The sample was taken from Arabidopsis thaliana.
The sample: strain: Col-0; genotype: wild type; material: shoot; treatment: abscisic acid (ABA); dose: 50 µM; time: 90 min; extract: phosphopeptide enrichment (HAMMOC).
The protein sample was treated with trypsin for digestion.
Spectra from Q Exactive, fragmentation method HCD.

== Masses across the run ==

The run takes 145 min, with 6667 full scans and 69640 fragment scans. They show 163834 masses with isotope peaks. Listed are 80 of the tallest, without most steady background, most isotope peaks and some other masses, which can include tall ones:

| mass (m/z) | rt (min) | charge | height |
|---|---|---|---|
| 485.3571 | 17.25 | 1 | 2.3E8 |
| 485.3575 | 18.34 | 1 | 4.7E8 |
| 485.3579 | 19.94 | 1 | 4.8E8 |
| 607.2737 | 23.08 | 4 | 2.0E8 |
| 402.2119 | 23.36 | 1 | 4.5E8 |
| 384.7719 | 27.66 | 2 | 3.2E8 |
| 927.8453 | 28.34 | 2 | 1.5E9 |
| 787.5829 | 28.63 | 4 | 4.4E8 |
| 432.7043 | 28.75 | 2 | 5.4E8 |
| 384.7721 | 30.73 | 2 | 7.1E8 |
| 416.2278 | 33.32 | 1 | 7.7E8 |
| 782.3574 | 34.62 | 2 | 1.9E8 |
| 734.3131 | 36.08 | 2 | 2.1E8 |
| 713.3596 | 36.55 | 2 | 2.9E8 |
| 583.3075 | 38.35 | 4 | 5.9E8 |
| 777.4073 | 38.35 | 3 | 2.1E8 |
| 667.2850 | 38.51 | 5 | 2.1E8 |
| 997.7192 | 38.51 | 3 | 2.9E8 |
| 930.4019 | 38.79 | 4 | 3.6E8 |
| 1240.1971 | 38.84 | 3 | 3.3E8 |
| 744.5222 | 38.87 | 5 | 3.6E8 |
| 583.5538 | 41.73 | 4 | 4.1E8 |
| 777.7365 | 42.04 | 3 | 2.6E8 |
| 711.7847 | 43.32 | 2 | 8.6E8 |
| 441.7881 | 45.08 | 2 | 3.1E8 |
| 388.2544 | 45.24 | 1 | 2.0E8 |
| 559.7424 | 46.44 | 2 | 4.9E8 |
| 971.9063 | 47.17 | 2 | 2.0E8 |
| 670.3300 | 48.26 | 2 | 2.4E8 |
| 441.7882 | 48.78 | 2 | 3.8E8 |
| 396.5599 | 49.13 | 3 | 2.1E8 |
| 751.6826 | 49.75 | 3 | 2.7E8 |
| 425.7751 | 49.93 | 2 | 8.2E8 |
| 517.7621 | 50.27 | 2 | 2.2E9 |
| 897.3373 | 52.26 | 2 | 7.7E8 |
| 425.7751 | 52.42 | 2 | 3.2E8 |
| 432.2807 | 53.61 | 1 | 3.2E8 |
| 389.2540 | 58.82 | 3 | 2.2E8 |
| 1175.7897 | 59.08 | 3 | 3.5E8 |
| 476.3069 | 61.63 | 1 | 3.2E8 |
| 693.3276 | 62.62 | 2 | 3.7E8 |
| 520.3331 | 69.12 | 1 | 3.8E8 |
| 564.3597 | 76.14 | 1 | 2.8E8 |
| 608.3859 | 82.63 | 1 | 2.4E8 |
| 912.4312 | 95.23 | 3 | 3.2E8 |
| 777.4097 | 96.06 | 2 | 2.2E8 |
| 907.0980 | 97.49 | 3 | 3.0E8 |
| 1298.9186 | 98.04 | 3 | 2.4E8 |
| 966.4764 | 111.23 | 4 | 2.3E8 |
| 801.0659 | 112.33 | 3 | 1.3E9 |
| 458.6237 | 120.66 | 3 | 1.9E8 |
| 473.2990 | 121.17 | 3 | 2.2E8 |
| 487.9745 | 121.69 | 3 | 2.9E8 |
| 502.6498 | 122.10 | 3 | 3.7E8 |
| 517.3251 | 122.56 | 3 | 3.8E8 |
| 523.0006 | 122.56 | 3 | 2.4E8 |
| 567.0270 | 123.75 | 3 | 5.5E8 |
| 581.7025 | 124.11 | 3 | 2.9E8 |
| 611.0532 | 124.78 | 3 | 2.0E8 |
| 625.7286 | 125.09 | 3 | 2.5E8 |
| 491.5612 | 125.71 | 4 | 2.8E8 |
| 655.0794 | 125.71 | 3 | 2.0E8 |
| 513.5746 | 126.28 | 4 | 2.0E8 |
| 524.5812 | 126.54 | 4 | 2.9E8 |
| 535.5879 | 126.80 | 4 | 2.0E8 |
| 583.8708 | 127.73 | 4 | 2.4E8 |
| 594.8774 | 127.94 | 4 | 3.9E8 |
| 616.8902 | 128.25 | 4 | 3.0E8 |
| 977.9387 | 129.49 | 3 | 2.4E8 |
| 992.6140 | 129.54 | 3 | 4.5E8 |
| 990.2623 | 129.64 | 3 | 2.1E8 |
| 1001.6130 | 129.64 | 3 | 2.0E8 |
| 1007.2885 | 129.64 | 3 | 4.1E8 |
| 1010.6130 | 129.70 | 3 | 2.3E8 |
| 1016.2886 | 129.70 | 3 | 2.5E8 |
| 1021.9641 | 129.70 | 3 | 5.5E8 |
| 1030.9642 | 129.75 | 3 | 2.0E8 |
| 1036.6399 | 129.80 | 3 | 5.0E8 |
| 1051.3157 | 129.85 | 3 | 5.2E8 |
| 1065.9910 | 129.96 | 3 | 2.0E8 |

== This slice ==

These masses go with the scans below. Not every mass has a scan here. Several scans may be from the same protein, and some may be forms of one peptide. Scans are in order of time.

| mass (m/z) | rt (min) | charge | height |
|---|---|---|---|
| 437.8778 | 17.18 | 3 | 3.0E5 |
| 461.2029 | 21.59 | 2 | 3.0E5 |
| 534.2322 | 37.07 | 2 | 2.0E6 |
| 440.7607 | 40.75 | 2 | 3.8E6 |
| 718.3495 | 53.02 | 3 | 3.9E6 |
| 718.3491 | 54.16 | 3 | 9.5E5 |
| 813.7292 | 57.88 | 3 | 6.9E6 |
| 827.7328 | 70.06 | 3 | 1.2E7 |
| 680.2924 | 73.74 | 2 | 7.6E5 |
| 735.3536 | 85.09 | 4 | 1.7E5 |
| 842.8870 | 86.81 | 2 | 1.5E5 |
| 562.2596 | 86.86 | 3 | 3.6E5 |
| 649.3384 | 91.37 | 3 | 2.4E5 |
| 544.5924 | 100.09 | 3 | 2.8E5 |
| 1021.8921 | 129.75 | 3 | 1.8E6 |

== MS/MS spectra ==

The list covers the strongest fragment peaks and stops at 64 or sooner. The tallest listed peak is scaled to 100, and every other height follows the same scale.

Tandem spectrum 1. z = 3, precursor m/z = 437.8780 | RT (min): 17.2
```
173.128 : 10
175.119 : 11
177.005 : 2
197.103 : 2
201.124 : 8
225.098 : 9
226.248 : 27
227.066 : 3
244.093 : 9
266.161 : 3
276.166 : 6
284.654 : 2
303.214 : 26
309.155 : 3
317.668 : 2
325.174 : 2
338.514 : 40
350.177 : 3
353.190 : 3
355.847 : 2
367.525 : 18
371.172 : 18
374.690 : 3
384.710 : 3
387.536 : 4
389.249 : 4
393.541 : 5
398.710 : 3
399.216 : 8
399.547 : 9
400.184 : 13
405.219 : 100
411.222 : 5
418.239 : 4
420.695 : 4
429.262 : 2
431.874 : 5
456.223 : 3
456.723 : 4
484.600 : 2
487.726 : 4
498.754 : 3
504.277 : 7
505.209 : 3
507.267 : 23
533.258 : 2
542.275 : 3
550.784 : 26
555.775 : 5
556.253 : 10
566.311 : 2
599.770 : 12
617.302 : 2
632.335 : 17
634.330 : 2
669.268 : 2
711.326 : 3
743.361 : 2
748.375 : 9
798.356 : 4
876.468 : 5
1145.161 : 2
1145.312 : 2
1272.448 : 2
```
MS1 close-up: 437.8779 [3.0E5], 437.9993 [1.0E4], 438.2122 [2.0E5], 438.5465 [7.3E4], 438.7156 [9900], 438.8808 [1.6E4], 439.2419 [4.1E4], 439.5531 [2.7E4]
Shortlist:
* LSHKNS[+79.9663]FDKR [very strong, 99%]
Explained peaks:
175.119: y1
303.214: y2
418.239: y3
487.726: y7^2
556.253: y8^2
371.172: y8^3
599.770: y9^2
400.184: y9^3
201.124: b2
505.209: b8^2
634.330: y5-H3PO4
317.668: y5-H3PO4^2
748.375: y6-H3PO4
374.690: y6-H3PO4^2
876.468: y7-H3PO4
507.267: y8-H3PO4^2
550.784: y9-H3PO4^2
325.174: b6-H3PO4^2
398.710: b7-H3PO4^2
456.223: b8-H3PO4^2
173.128: a2
405.219: precursor-H3PO4^3
431.874: precursor-H2O^3
197.103: internal SH-CO
225.098: internal SH
266.161: internal HK
353.190: internal SHK

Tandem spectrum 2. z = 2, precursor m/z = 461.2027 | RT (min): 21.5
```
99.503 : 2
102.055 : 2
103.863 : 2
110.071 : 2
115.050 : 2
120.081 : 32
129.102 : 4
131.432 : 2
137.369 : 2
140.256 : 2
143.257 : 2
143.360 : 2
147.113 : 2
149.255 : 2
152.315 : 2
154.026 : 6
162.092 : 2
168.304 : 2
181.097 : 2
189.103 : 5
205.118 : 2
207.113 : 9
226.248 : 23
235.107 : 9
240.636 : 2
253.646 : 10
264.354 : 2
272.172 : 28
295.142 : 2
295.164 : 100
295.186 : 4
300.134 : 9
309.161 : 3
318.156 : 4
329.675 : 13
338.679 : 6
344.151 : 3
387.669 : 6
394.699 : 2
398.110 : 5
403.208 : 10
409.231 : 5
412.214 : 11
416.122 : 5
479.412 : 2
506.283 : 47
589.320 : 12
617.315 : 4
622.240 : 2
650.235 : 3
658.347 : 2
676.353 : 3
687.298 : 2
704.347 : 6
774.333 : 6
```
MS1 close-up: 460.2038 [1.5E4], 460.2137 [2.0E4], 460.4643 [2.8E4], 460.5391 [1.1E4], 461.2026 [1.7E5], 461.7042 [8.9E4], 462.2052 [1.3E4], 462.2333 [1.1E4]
Shortlist:
* FST[+79.9663]PHPR [very strong, 99%]
Explained peaks:
272.172: y2
409.231: y3
506.283: y4
253.646: y4^2
687.298: y5
344.151: y5^2
774.333: y6
387.669: y6^2
235.107: b2
416.122: b3
650.235: b5
589.320: y5-H3PO4
295.164: y5-H3PO4^2
676.353: y6-H3PO4
338.679: y6-H3PO4^2
398.110: b3-H2O
207.113: a2
622.240: a5
412.214: precursor-H3PO4^2
110.071: immonium H
120.081: immonium F

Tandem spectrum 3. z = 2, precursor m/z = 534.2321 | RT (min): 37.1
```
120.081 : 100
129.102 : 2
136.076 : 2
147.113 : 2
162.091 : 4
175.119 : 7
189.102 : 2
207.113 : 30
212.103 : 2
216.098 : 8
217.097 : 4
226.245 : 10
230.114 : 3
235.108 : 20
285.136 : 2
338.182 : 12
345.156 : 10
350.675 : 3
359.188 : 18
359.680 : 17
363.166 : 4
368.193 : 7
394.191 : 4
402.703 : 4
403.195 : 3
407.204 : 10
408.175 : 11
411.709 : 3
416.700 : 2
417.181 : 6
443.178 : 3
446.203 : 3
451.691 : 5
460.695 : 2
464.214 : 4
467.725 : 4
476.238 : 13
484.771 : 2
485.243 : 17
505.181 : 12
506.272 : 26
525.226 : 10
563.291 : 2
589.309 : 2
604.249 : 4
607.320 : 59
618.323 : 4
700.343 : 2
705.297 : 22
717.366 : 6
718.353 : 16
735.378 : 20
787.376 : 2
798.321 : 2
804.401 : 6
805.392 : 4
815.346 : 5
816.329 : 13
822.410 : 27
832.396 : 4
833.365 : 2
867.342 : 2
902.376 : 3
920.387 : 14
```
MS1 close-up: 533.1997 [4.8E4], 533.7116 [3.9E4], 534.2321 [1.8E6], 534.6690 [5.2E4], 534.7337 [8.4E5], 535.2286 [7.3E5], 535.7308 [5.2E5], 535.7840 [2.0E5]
Shortlist:
* FSQTVS[+79.9663]YR [very strong, 99%]
Explained peaks:
175.119: y1
338.182: y2
505.181: y3
604.249: y4
705.297: y5
417.181: y6^2
920.387: y7
460.695: y7^2
235.108: b2
363.166: b3
464.214: b4
407.204: y3-H3PO4
506.272: y4-H3PO4
607.320: y5-H3PO4
735.378: y6-H3PO4
815.346: y6-H2O
816.329: y6-NH3
368.193: y6-H3PO4^2
408.175: y6-H2O^2
822.410: y7-H3PO4
902.376: y7-H2O
411.709: y7-H3PO4^2
451.691: y7-H2O^2
217.097: b2-H2O
345.156: b3-H2O
446.203: b4-H2O
207.113: a2
485.243: precursor-H3PO4^2
525.226: precursor-H2O^2
212.103: internal QT-H2O
216.098: internal SQ
230.114: internal QT
120.081: immonium F
136.076: immonium Y

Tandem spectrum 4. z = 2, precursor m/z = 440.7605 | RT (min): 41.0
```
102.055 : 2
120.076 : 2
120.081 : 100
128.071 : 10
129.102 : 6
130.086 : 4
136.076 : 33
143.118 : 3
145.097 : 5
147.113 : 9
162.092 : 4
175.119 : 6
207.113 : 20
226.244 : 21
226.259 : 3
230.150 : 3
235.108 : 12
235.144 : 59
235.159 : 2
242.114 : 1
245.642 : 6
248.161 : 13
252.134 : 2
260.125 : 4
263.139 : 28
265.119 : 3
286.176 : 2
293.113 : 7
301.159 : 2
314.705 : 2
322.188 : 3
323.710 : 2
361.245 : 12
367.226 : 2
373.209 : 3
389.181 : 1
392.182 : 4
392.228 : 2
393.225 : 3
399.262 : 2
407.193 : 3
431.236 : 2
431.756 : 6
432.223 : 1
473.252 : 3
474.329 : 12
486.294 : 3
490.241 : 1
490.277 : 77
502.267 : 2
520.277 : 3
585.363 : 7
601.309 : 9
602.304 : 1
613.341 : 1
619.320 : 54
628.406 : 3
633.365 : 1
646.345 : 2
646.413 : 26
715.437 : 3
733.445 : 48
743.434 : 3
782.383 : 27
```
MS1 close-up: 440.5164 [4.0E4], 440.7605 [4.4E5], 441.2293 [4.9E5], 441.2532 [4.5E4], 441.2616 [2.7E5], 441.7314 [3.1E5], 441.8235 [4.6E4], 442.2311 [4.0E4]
Shortlist:
* YVQ[+0.9840]KLTK [weak, 60%]
Explained peaks:
147.113: y1
248.161: y2
361.245: y3
263.139: b2
392.182: b3
520.277: b4
633.365: b5
129.102: y1-H2O
130.086: y1-NH3
230.150: y2-H2O
502.267: b4-H2O
235.144: a2
431.756: precursor-H2O^2
136.076: immonium Y

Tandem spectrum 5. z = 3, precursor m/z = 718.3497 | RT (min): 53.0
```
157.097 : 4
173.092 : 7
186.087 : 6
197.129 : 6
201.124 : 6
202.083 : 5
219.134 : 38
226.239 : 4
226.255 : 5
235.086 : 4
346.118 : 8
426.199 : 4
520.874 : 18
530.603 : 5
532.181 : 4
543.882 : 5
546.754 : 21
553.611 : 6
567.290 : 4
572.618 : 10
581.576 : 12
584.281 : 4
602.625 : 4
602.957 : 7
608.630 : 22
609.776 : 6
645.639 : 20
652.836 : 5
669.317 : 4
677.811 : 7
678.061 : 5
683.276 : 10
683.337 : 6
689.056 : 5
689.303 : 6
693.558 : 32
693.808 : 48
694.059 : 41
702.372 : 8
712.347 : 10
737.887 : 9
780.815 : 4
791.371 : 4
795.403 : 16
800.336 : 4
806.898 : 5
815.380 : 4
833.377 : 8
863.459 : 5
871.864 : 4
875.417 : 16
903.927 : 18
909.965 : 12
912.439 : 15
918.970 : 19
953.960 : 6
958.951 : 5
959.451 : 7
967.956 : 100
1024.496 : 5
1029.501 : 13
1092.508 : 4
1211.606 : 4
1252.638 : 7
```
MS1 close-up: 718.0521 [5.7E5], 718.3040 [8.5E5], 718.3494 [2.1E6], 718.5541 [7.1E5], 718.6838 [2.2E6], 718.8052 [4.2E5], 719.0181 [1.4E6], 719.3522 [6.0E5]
Shortlist:
* VGSS[+79.9663]SGKPTKPVVVADC[+57.0215]GQLS [very weak, 35%]
* VGSSS[+79.9663]GKPTKPVVVADC[+57.0215]GQLS [very weak, 30%]
* VGS[+79.9663]SSGKPTKPVVVADC[+57.0215]GQLS [very weak, 25%]
The doubt is over which residue is modified.
Explained peaks (top candidate):
219.134: y2
157.097: b2
683.276: b7
652.836: b13^2
702.372: b14^2
737.887: b15^2
795.403: b16^2
875.417: b17^2
903.927: b18^2
967.956: b19^2
1024.496: b20^2
201.124: y2-H2O
1029.501: y10-H2O
918.970: b19-H3PO4^2
958.951: b19-H2O^2
959.451: b19-NH3^2
712.347: precursor-H2O^3
186.087: internal GQ
197.129: internal PV
346.118: internal C[+57.0215]GQ

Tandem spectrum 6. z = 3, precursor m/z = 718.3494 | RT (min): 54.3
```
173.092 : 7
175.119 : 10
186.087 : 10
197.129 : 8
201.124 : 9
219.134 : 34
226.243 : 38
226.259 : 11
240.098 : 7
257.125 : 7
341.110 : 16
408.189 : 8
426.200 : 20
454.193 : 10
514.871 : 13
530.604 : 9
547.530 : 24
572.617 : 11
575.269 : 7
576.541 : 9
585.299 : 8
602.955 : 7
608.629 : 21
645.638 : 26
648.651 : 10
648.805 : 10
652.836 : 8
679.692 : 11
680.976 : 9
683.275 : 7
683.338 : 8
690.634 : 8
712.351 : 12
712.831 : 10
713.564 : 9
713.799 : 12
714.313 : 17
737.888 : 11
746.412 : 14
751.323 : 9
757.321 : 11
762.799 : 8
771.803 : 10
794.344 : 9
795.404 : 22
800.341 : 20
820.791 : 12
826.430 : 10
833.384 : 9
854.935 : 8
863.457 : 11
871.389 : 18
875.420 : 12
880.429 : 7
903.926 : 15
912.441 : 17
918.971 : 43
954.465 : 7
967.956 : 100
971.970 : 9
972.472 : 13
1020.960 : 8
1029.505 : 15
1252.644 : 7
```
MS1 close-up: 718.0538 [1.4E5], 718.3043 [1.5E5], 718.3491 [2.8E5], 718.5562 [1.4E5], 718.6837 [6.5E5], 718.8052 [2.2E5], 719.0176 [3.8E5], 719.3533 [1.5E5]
Shortlist:
* VGSS[+79.9663]SGKPTKPVVVADC[+57.0215]GQLS [very weak, 30%]
* VGSSS[+79.9663]GKPTKPVVVADC[+57.0215]GQLS [very weak, 30%]
* VGS[+79.9663]SSGKPTKPVVVADC[+57.0215]GQLS [very weak, 25%]
The doubt is over which residue is modified.
Explained peaks (top candidate):
219.134: y2
683.275: b7
652.836: b13^2
737.888: b15^2
795.404: b16^2
875.420: b17^2
903.926: b18^2
967.956: b19^2
201.124: y2-H2O
1029.505: y10-H2O
585.299: b7-H3PO4
746.412: b16-H3PO4^2
826.430: b17-H3PO4^2
854.935: b18-H3PO4^2
918.971: b19-H3PO4^2
712.351: precursor-H2O^3

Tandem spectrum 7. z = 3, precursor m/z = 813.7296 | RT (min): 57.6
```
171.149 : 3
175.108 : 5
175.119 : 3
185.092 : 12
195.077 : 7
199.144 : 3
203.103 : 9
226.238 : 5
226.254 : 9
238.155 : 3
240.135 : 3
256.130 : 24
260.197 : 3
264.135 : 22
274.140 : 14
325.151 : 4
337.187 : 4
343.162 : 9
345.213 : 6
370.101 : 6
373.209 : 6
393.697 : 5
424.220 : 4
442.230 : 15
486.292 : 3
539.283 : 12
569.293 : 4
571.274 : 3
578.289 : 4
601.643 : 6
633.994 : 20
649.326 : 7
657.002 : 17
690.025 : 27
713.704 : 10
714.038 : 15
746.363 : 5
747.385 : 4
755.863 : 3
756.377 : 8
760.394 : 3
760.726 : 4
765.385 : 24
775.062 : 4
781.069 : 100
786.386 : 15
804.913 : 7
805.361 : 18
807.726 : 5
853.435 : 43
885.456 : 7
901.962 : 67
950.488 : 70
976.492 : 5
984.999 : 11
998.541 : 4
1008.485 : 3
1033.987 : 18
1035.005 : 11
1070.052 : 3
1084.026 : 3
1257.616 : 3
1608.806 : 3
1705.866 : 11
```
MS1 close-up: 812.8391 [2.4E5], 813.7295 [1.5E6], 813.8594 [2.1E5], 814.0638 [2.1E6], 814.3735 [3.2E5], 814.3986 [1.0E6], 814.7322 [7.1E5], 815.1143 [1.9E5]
Shortlist:
* TTAVS[+79.9663]PPPPQEQQLVHASQTSR [very strong, 99%]
Explained peaks:
175.119: y1
578.289: y5
649.326: y6
786.386: y7
393.697: y7^2
885.456: y8
998.541: y9
756.377: y13^2
1608.806: y14
804.913: y14^2
1705.866: y15
853.435: y15^2
901.962: y16^2
950.488: y17^2
1033.987: y18^2
746.363: y20^3
203.103: b2
274.140: b3
373.209: b4
984.999: y18-H3PO4^2
1070.052: y20-H3PO4^2
185.092: b2-H2O
256.130: b3-H2O
442.230: b5-H3PO4
539.283: b6-H3PO4
175.108: a2
345.213: a4
781.069: precursor-H3PO4^3
807.726: precursor-H2O^3

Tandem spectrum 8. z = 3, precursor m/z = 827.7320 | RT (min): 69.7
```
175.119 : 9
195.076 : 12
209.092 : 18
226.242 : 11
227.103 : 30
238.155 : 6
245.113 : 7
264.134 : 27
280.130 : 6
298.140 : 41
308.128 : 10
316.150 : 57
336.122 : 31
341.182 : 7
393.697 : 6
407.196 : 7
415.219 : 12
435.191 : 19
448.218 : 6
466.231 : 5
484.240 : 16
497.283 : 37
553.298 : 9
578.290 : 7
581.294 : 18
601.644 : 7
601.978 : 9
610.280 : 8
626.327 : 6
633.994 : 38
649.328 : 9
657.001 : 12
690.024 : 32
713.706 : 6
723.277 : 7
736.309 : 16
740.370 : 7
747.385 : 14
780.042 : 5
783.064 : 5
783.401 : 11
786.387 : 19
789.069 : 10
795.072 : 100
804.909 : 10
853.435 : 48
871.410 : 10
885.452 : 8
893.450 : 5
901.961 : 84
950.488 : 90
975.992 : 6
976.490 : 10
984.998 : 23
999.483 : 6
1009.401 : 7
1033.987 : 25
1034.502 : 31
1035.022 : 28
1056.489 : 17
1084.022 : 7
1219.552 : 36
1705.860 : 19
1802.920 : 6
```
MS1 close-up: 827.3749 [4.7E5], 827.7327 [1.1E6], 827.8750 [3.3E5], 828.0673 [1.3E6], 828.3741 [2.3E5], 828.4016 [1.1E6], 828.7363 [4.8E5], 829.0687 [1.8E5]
Against scan 7, the neutral mass is about 42.01 Da heavier. The peaks in common include scan 7's y7^2, y8, y14^2, y15, y15^2, y16^2, y17^2 and y18^2. Moved by the same mass: that scan's b2 to 245.113, b3 to 316.150, b4 to 415.219.
Shortlist:
* [+42.0106]-TTAVS[+79.9663]PPPPQEQQLVHASQTSR [very strong, 99%]
Explained peaks:
175.119: y1
578.290: y5
649.328: y6
786.387: y7
393.697: y7^2
885.452: y8
804.909: y14^2
1705.860: y15
853.435: y15^2
1802.920: y16
901.961: y16^2
950.488: y17^2
1033.987: y18^2
780.042: y21^3
245.113: b2
316.150: b3
415.219: b4
893.450: y16-NH3^2
984.998: y18-H3PO4^2
227.103: b2-H2O
298.140: b3-H2O
484.240: b5-H3PO4
581.294: b6-H3PO4
795.072: precursor-H3PO4^3

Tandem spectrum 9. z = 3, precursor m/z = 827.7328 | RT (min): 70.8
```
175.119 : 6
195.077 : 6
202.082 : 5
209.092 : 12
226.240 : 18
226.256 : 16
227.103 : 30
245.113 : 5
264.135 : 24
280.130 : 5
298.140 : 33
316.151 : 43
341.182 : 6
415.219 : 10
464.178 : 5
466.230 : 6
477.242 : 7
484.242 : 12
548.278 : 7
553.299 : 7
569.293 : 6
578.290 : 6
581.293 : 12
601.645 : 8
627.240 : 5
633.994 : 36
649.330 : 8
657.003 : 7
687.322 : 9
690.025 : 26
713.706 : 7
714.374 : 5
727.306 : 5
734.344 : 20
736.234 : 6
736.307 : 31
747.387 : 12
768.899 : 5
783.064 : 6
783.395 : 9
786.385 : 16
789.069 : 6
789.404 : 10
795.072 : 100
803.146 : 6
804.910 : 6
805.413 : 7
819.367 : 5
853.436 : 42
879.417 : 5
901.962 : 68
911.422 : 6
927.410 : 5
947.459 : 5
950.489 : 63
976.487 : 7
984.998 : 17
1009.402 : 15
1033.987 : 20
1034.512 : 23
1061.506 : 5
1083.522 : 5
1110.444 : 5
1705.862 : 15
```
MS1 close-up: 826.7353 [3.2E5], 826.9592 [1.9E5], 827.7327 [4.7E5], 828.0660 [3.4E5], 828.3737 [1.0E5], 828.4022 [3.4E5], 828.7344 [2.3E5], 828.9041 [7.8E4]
Same precursor as scan 8. Recurring here: that scan's y6, y7, y14^2, y15, y15^2, y16^2, y17^2 and y18^2.
Shortlist:
* [+42.0106]-TTAVS[+79.9663]PPPPQEQQLVHASQTSR [very strong, 99%]
Explained peaks:
175.119: y1
578.290: y5
649.330: y6
786.385: y7
804.910: y14^2
1705.862: y15
853.436: y15^2
901.962: y16^2
950.489: y17^2
1033.987: y18^2
1083.522: y19^2
245.113: b2
316.151: b3
415.219: b4
984.998: y18-H3PO4^2
227.103: b2-H2O
298.140: b3-H2O
484.242: b5-H3PO4
581.293: b6-H3PO4
795.072: precursor-H3PO4^3
805.413: y14^2+i

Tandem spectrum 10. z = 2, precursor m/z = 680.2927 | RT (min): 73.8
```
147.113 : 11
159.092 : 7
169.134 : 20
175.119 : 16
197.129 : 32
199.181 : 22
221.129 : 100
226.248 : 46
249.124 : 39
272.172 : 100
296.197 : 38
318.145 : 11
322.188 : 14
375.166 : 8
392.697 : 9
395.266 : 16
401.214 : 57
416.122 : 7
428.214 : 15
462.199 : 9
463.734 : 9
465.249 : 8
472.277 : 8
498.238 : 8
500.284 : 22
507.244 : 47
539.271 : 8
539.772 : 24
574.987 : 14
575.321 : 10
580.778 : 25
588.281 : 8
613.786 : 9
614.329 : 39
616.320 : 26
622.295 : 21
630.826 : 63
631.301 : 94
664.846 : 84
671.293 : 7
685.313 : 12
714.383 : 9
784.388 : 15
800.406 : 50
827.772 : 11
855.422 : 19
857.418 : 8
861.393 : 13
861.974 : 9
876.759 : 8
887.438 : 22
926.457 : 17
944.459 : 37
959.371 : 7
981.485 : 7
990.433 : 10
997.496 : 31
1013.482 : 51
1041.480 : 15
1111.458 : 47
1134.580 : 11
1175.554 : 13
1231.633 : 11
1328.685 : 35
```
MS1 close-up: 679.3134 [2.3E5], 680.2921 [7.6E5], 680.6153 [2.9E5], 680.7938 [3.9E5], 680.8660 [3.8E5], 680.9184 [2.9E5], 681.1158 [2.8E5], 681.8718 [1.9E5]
Shortlist:
* TFS[+79.9663]GSWNVEPR [very strong, 99%]
Explained peaks:
175.119: y1
272.172: y2
401.214: y3
500.284: y4
614.329: y5
800.406: y6
887.438: y7
944.459: y8
1111.458: y9
249.124: b2
416.122: b3
959.371: b8
926.457: y8-H2O
1013.482: y9-H3PO4
507.244: y9-H3PO4^2
580.778: y10-H3PO4^2
318.145: b3-H3PO4
375.166: b4-H3PO4
462.199: b5-H3PO4
861.393: b8-H3PO4
990.433: b9-H3PO4
221.129: a2
631.301: precursor-H3PO4^2
159.092: immonium W
Likely co-fragmented peptide: KPEDGSAVAAAPVVVPPPVEEAHPVEK [z=4] - y1 147.113, y4 472.277, b7 685.313, b8 784.388, b9 855.422, b11 997.496, y10 1134.580, y11 1231.633, y12 1328.685

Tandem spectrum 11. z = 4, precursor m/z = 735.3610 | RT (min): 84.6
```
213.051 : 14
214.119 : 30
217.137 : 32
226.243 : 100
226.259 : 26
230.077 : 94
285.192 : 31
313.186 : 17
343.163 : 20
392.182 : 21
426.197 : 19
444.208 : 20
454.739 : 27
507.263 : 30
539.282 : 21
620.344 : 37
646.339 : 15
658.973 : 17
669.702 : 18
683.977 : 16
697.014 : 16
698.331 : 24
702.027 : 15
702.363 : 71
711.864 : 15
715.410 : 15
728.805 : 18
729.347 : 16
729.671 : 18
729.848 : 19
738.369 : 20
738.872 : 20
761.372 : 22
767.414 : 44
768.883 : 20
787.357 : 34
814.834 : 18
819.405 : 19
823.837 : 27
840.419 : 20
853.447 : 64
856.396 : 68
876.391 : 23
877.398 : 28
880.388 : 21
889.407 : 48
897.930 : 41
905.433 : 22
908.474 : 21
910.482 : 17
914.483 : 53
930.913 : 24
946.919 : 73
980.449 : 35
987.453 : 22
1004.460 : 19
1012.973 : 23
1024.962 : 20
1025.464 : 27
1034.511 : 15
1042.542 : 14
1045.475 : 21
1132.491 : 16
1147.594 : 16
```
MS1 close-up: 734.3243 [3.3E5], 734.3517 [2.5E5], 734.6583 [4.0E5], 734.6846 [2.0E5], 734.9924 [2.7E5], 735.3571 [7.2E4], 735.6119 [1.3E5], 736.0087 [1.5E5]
Shortlist:
* KHTGPGILSM[+15.9949]ANAGANTN[+0.9840]GSQFFIC[+57.0215]TVK [moderate, 80%]
Explained peaks:
507.263: y4
620.344: y5
767.414: y6
914.483: y7
1042.542: y8
711.864: b15^2
768.883: b16^2
819.405: b17^2
905.433: b19^2
1012.973: b21^2
1004.460: b21-NH3^2

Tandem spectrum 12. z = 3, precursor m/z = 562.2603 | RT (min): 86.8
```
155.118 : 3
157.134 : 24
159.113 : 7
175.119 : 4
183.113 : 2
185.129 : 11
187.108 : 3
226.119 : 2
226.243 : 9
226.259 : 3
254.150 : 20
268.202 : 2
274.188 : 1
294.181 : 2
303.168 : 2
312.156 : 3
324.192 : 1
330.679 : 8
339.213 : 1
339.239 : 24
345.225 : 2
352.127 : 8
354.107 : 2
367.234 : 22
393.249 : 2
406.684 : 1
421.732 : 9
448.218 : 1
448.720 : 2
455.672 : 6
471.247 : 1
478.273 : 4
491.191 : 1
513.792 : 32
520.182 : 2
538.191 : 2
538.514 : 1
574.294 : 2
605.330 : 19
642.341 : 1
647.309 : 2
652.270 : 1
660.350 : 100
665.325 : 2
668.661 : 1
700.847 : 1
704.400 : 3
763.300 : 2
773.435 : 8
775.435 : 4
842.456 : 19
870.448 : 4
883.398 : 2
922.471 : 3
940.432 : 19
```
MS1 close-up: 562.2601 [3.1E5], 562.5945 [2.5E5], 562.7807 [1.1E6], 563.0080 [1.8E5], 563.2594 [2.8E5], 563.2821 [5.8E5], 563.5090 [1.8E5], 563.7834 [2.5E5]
Shortlist:
* SVS[+79.9663]PSPQM[+15.9949]AVPDVFK [strong, 85%]
Explained peaks:
294.181: y2
393.249: y3
605.330: y5
303.168: y5^2
704.400: y6
775.435: y7
922.471: y8
574.294: y10^2
187.108: b2
354.107: b3
538.191: b5
763.300: b7
700.847: y13-H3PO4^2
520.182: b5-H2O
665.325: b7-H3PO4
883.398: b9-H3PO4
159.113: a2

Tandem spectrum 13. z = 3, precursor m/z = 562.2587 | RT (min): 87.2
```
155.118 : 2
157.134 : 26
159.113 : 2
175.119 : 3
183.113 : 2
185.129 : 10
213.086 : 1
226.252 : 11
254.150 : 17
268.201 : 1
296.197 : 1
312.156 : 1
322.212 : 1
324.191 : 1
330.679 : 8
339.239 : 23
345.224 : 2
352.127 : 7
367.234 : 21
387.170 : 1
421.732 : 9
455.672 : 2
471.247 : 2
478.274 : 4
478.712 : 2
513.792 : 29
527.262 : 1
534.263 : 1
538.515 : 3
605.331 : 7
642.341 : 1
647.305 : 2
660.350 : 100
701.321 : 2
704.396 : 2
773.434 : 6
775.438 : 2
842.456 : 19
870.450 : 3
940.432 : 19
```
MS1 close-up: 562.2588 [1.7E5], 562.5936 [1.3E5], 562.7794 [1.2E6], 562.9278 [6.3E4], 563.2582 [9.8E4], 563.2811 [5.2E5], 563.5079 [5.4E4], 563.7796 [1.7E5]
Shortlist:
* SVSPS[+79.9663]PQM[+15.9949]AVPDVFK [very weak, 30%]
* SVS[+79.9663]PSPQM[+15.9949]AVPDVFK [very weak, 15%]
* S[+79.9663]VSPSPQM[+15.9949]AVPDVFK [very weak, 10%]
The doubt is over which residue is modified.
Explained peaks (top candidate):
605.331: y5
704.396: y6
775.438: y7
159.113: a2

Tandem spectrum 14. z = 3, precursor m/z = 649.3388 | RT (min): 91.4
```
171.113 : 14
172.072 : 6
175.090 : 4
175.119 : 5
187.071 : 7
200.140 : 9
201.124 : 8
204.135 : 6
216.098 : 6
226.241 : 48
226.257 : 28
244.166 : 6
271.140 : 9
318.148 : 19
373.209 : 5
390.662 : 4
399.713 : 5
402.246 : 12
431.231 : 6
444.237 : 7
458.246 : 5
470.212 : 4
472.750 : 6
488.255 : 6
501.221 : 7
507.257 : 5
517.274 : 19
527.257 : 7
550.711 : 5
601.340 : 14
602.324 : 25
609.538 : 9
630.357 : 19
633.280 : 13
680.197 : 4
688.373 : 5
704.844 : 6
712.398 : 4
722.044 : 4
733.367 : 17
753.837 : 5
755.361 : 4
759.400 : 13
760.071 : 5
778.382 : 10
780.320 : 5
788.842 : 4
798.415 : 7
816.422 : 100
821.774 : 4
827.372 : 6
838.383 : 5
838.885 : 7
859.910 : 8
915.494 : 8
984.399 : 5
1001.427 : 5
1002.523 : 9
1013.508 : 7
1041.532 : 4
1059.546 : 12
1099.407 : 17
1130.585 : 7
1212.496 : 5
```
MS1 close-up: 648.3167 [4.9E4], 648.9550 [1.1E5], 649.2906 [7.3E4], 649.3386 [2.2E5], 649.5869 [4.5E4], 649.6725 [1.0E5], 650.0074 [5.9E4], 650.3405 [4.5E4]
Shortlist:
* AVM[+15.9949]IGLSQAGSVGEIDINR [very strong, 99%]
Explained peaks:
175.119: y1
402.246: y3
517.274: y4
630.357: y5
759.400: y6
915.494: y8
458.246: y8^2
1002.523: y9
1059.546: y10
171.113: b2
318.148: b3
431.231: b4
488.255: b5
601.340: b6
688.373: b7
816.422: b8
1130.585: b12
399.713: y7-H2O^2
1041.532: y10-H2O
798.415: b8-H2O
1013.508: b11-H2O
187.071: internal GE
201.124: internal LS
216.098: internal SQ

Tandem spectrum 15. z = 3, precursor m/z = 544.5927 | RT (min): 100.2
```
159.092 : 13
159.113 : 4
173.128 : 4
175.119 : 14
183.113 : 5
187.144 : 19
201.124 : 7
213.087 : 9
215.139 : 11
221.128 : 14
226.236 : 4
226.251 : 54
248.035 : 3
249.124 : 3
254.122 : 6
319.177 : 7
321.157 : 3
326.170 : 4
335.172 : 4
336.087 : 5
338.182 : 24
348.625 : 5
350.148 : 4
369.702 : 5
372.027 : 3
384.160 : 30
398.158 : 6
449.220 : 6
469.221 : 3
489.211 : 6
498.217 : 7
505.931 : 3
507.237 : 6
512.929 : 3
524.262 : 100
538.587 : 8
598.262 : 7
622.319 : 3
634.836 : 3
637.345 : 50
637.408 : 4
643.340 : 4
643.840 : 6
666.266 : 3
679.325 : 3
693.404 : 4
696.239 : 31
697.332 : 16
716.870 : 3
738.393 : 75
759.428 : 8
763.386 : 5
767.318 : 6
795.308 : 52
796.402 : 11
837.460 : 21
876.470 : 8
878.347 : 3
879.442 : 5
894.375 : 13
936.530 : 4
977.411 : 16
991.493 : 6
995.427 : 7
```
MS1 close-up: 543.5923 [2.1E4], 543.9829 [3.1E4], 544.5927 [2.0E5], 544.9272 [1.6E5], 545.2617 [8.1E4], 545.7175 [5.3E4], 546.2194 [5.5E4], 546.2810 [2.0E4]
Shortlist:
* TFT[+79.9663]HEVVTLWYR [very strong, 99%]
Explained peaks:
175.119: y1
338.182: y2
524.262: y3
637.345: y4
319.177: y4^2
738.393: y5
369.702: y5^2
837.460: y6
936.530: y7
249.124: b2
696.239: b5
348.625: b5^2
795.308: b6
398.158: b6^2
894.375: b7
995.427: b8
498.217: b8^2
321.157: y2-NH3
507.237: y3-NH3
254.122: y3-NH3^2
643.340: y10-H3PO4^2
716.870: y11-H3PO4^2
469.221: b4-H3PO4
598.262: b5-H3PO4
697.332: b6-H3PO4
796.402: b7-H3PO4
977.411: b8-H2O
489.211: b8-H2O^2
221.128: a2
767.318: a6
538.587: precursor-H2O^3
173.128: internal VT-CO
183.113: internal VT-H2O
187.144: internal TL-CO
201.124: internal VT
215.139: internal TL
350.148: internal WY
159.092: immonium W
643.840: y10-H3PO4^2+i

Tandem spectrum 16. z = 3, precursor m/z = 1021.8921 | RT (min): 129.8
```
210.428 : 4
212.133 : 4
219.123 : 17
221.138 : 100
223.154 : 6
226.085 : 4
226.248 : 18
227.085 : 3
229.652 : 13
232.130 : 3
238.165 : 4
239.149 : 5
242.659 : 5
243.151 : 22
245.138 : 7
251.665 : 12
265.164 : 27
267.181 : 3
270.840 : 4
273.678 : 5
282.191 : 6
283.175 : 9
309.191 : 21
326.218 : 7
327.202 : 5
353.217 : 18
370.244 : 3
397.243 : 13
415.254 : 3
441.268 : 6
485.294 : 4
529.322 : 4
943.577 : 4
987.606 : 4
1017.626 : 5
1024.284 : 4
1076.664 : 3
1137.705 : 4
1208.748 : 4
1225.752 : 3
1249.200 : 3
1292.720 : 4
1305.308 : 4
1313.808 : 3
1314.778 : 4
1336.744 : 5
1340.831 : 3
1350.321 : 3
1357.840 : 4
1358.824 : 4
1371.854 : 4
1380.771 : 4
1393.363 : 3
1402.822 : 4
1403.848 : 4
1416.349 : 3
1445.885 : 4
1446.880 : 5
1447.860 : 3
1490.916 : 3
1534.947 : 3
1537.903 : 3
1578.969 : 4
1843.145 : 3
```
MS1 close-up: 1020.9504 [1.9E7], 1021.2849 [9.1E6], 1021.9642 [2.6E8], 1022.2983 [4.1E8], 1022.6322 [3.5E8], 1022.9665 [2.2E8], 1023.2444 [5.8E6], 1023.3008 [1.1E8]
Shortlist: unassigned

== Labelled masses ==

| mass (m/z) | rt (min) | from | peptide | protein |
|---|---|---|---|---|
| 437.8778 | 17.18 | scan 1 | LSHKNS[+79.9663]FDKR | hypothetical protein (A0A178UNT9) |
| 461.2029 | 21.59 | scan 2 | FST[+79.9663]PHPR | hypothetical protein (A0A178UNT9) |
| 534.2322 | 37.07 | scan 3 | FSQTVS[+79.9663]YR | hypothetical protein (A0A178UNT9) |
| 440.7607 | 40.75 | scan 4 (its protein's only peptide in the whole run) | YVQ[+0.9840]KLTK (uncertain) | Pesticidal crystal cry8Ba protein (F4JQZ7), if the peptide is right (rests on one peptide) |
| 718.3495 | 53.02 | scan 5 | VGSS[+79.9663]SGKPTKPVVVADC[+57.0215]GQLS (site uncertain) | CYP18-3 |
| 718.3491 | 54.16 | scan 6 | VGSS[+79.9663]SGKPTKPVVVADC[+57.0215]GQLS (site uncertain) | CYP18-3 |
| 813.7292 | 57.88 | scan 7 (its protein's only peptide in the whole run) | TTAVS[+79.9663]PPPPQEQQLVHASQTSR | Ribosomal protein L1p/L10e family (Q9LXT5) (rests on one peptide) |
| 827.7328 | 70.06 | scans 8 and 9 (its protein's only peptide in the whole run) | [+42.0106]-TTAVS[+79.9663]PPPPQEQQLVHASQTSR | Ribosomal protein L1p/L10e family (Q9LXT5) (rests on one peptide) |
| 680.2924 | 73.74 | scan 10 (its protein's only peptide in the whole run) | TFS[+79.9663]GSWNVEPR | OPL2 (rests on one peptide) |
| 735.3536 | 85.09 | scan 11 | KHTGPGILSM[+15.9949]ANAGANTN[+0.9840]GSQFFIC[+57.0215]TVK (uncertain) | CYP18-3 (or a close relative), if the peptide is right |
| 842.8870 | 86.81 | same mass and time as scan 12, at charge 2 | SVS[+79.9663]PSPQM[+15.9949]AVPDVFK | hypothetical protein (A0A178UNT9) |
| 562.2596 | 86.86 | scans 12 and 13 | SVS[+79.9663]PSPQM[+15.9949]AVPDVFK | hypothetical protein (A0A178UNT9) |
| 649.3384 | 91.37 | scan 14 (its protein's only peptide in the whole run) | AVM[+15.9949]IGLSQAGSVGEIDINR | HER2 (rests on one peptide) |
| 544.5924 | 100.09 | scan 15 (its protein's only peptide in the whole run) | TFT[+79.9663]HEVVTLWYR | CDKA-1 (rests on one peptide) |
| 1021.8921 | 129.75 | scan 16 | not assigned | - |

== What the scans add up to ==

- Scans 1, 2, 3 and 12: 4 peptides of hypothetical protein (At5g58950, A0A178UNT9). These scans cover residues 14-21, 99-113, 122-128 and 140-149 of its 525 residues. Scan 13 may belong here too.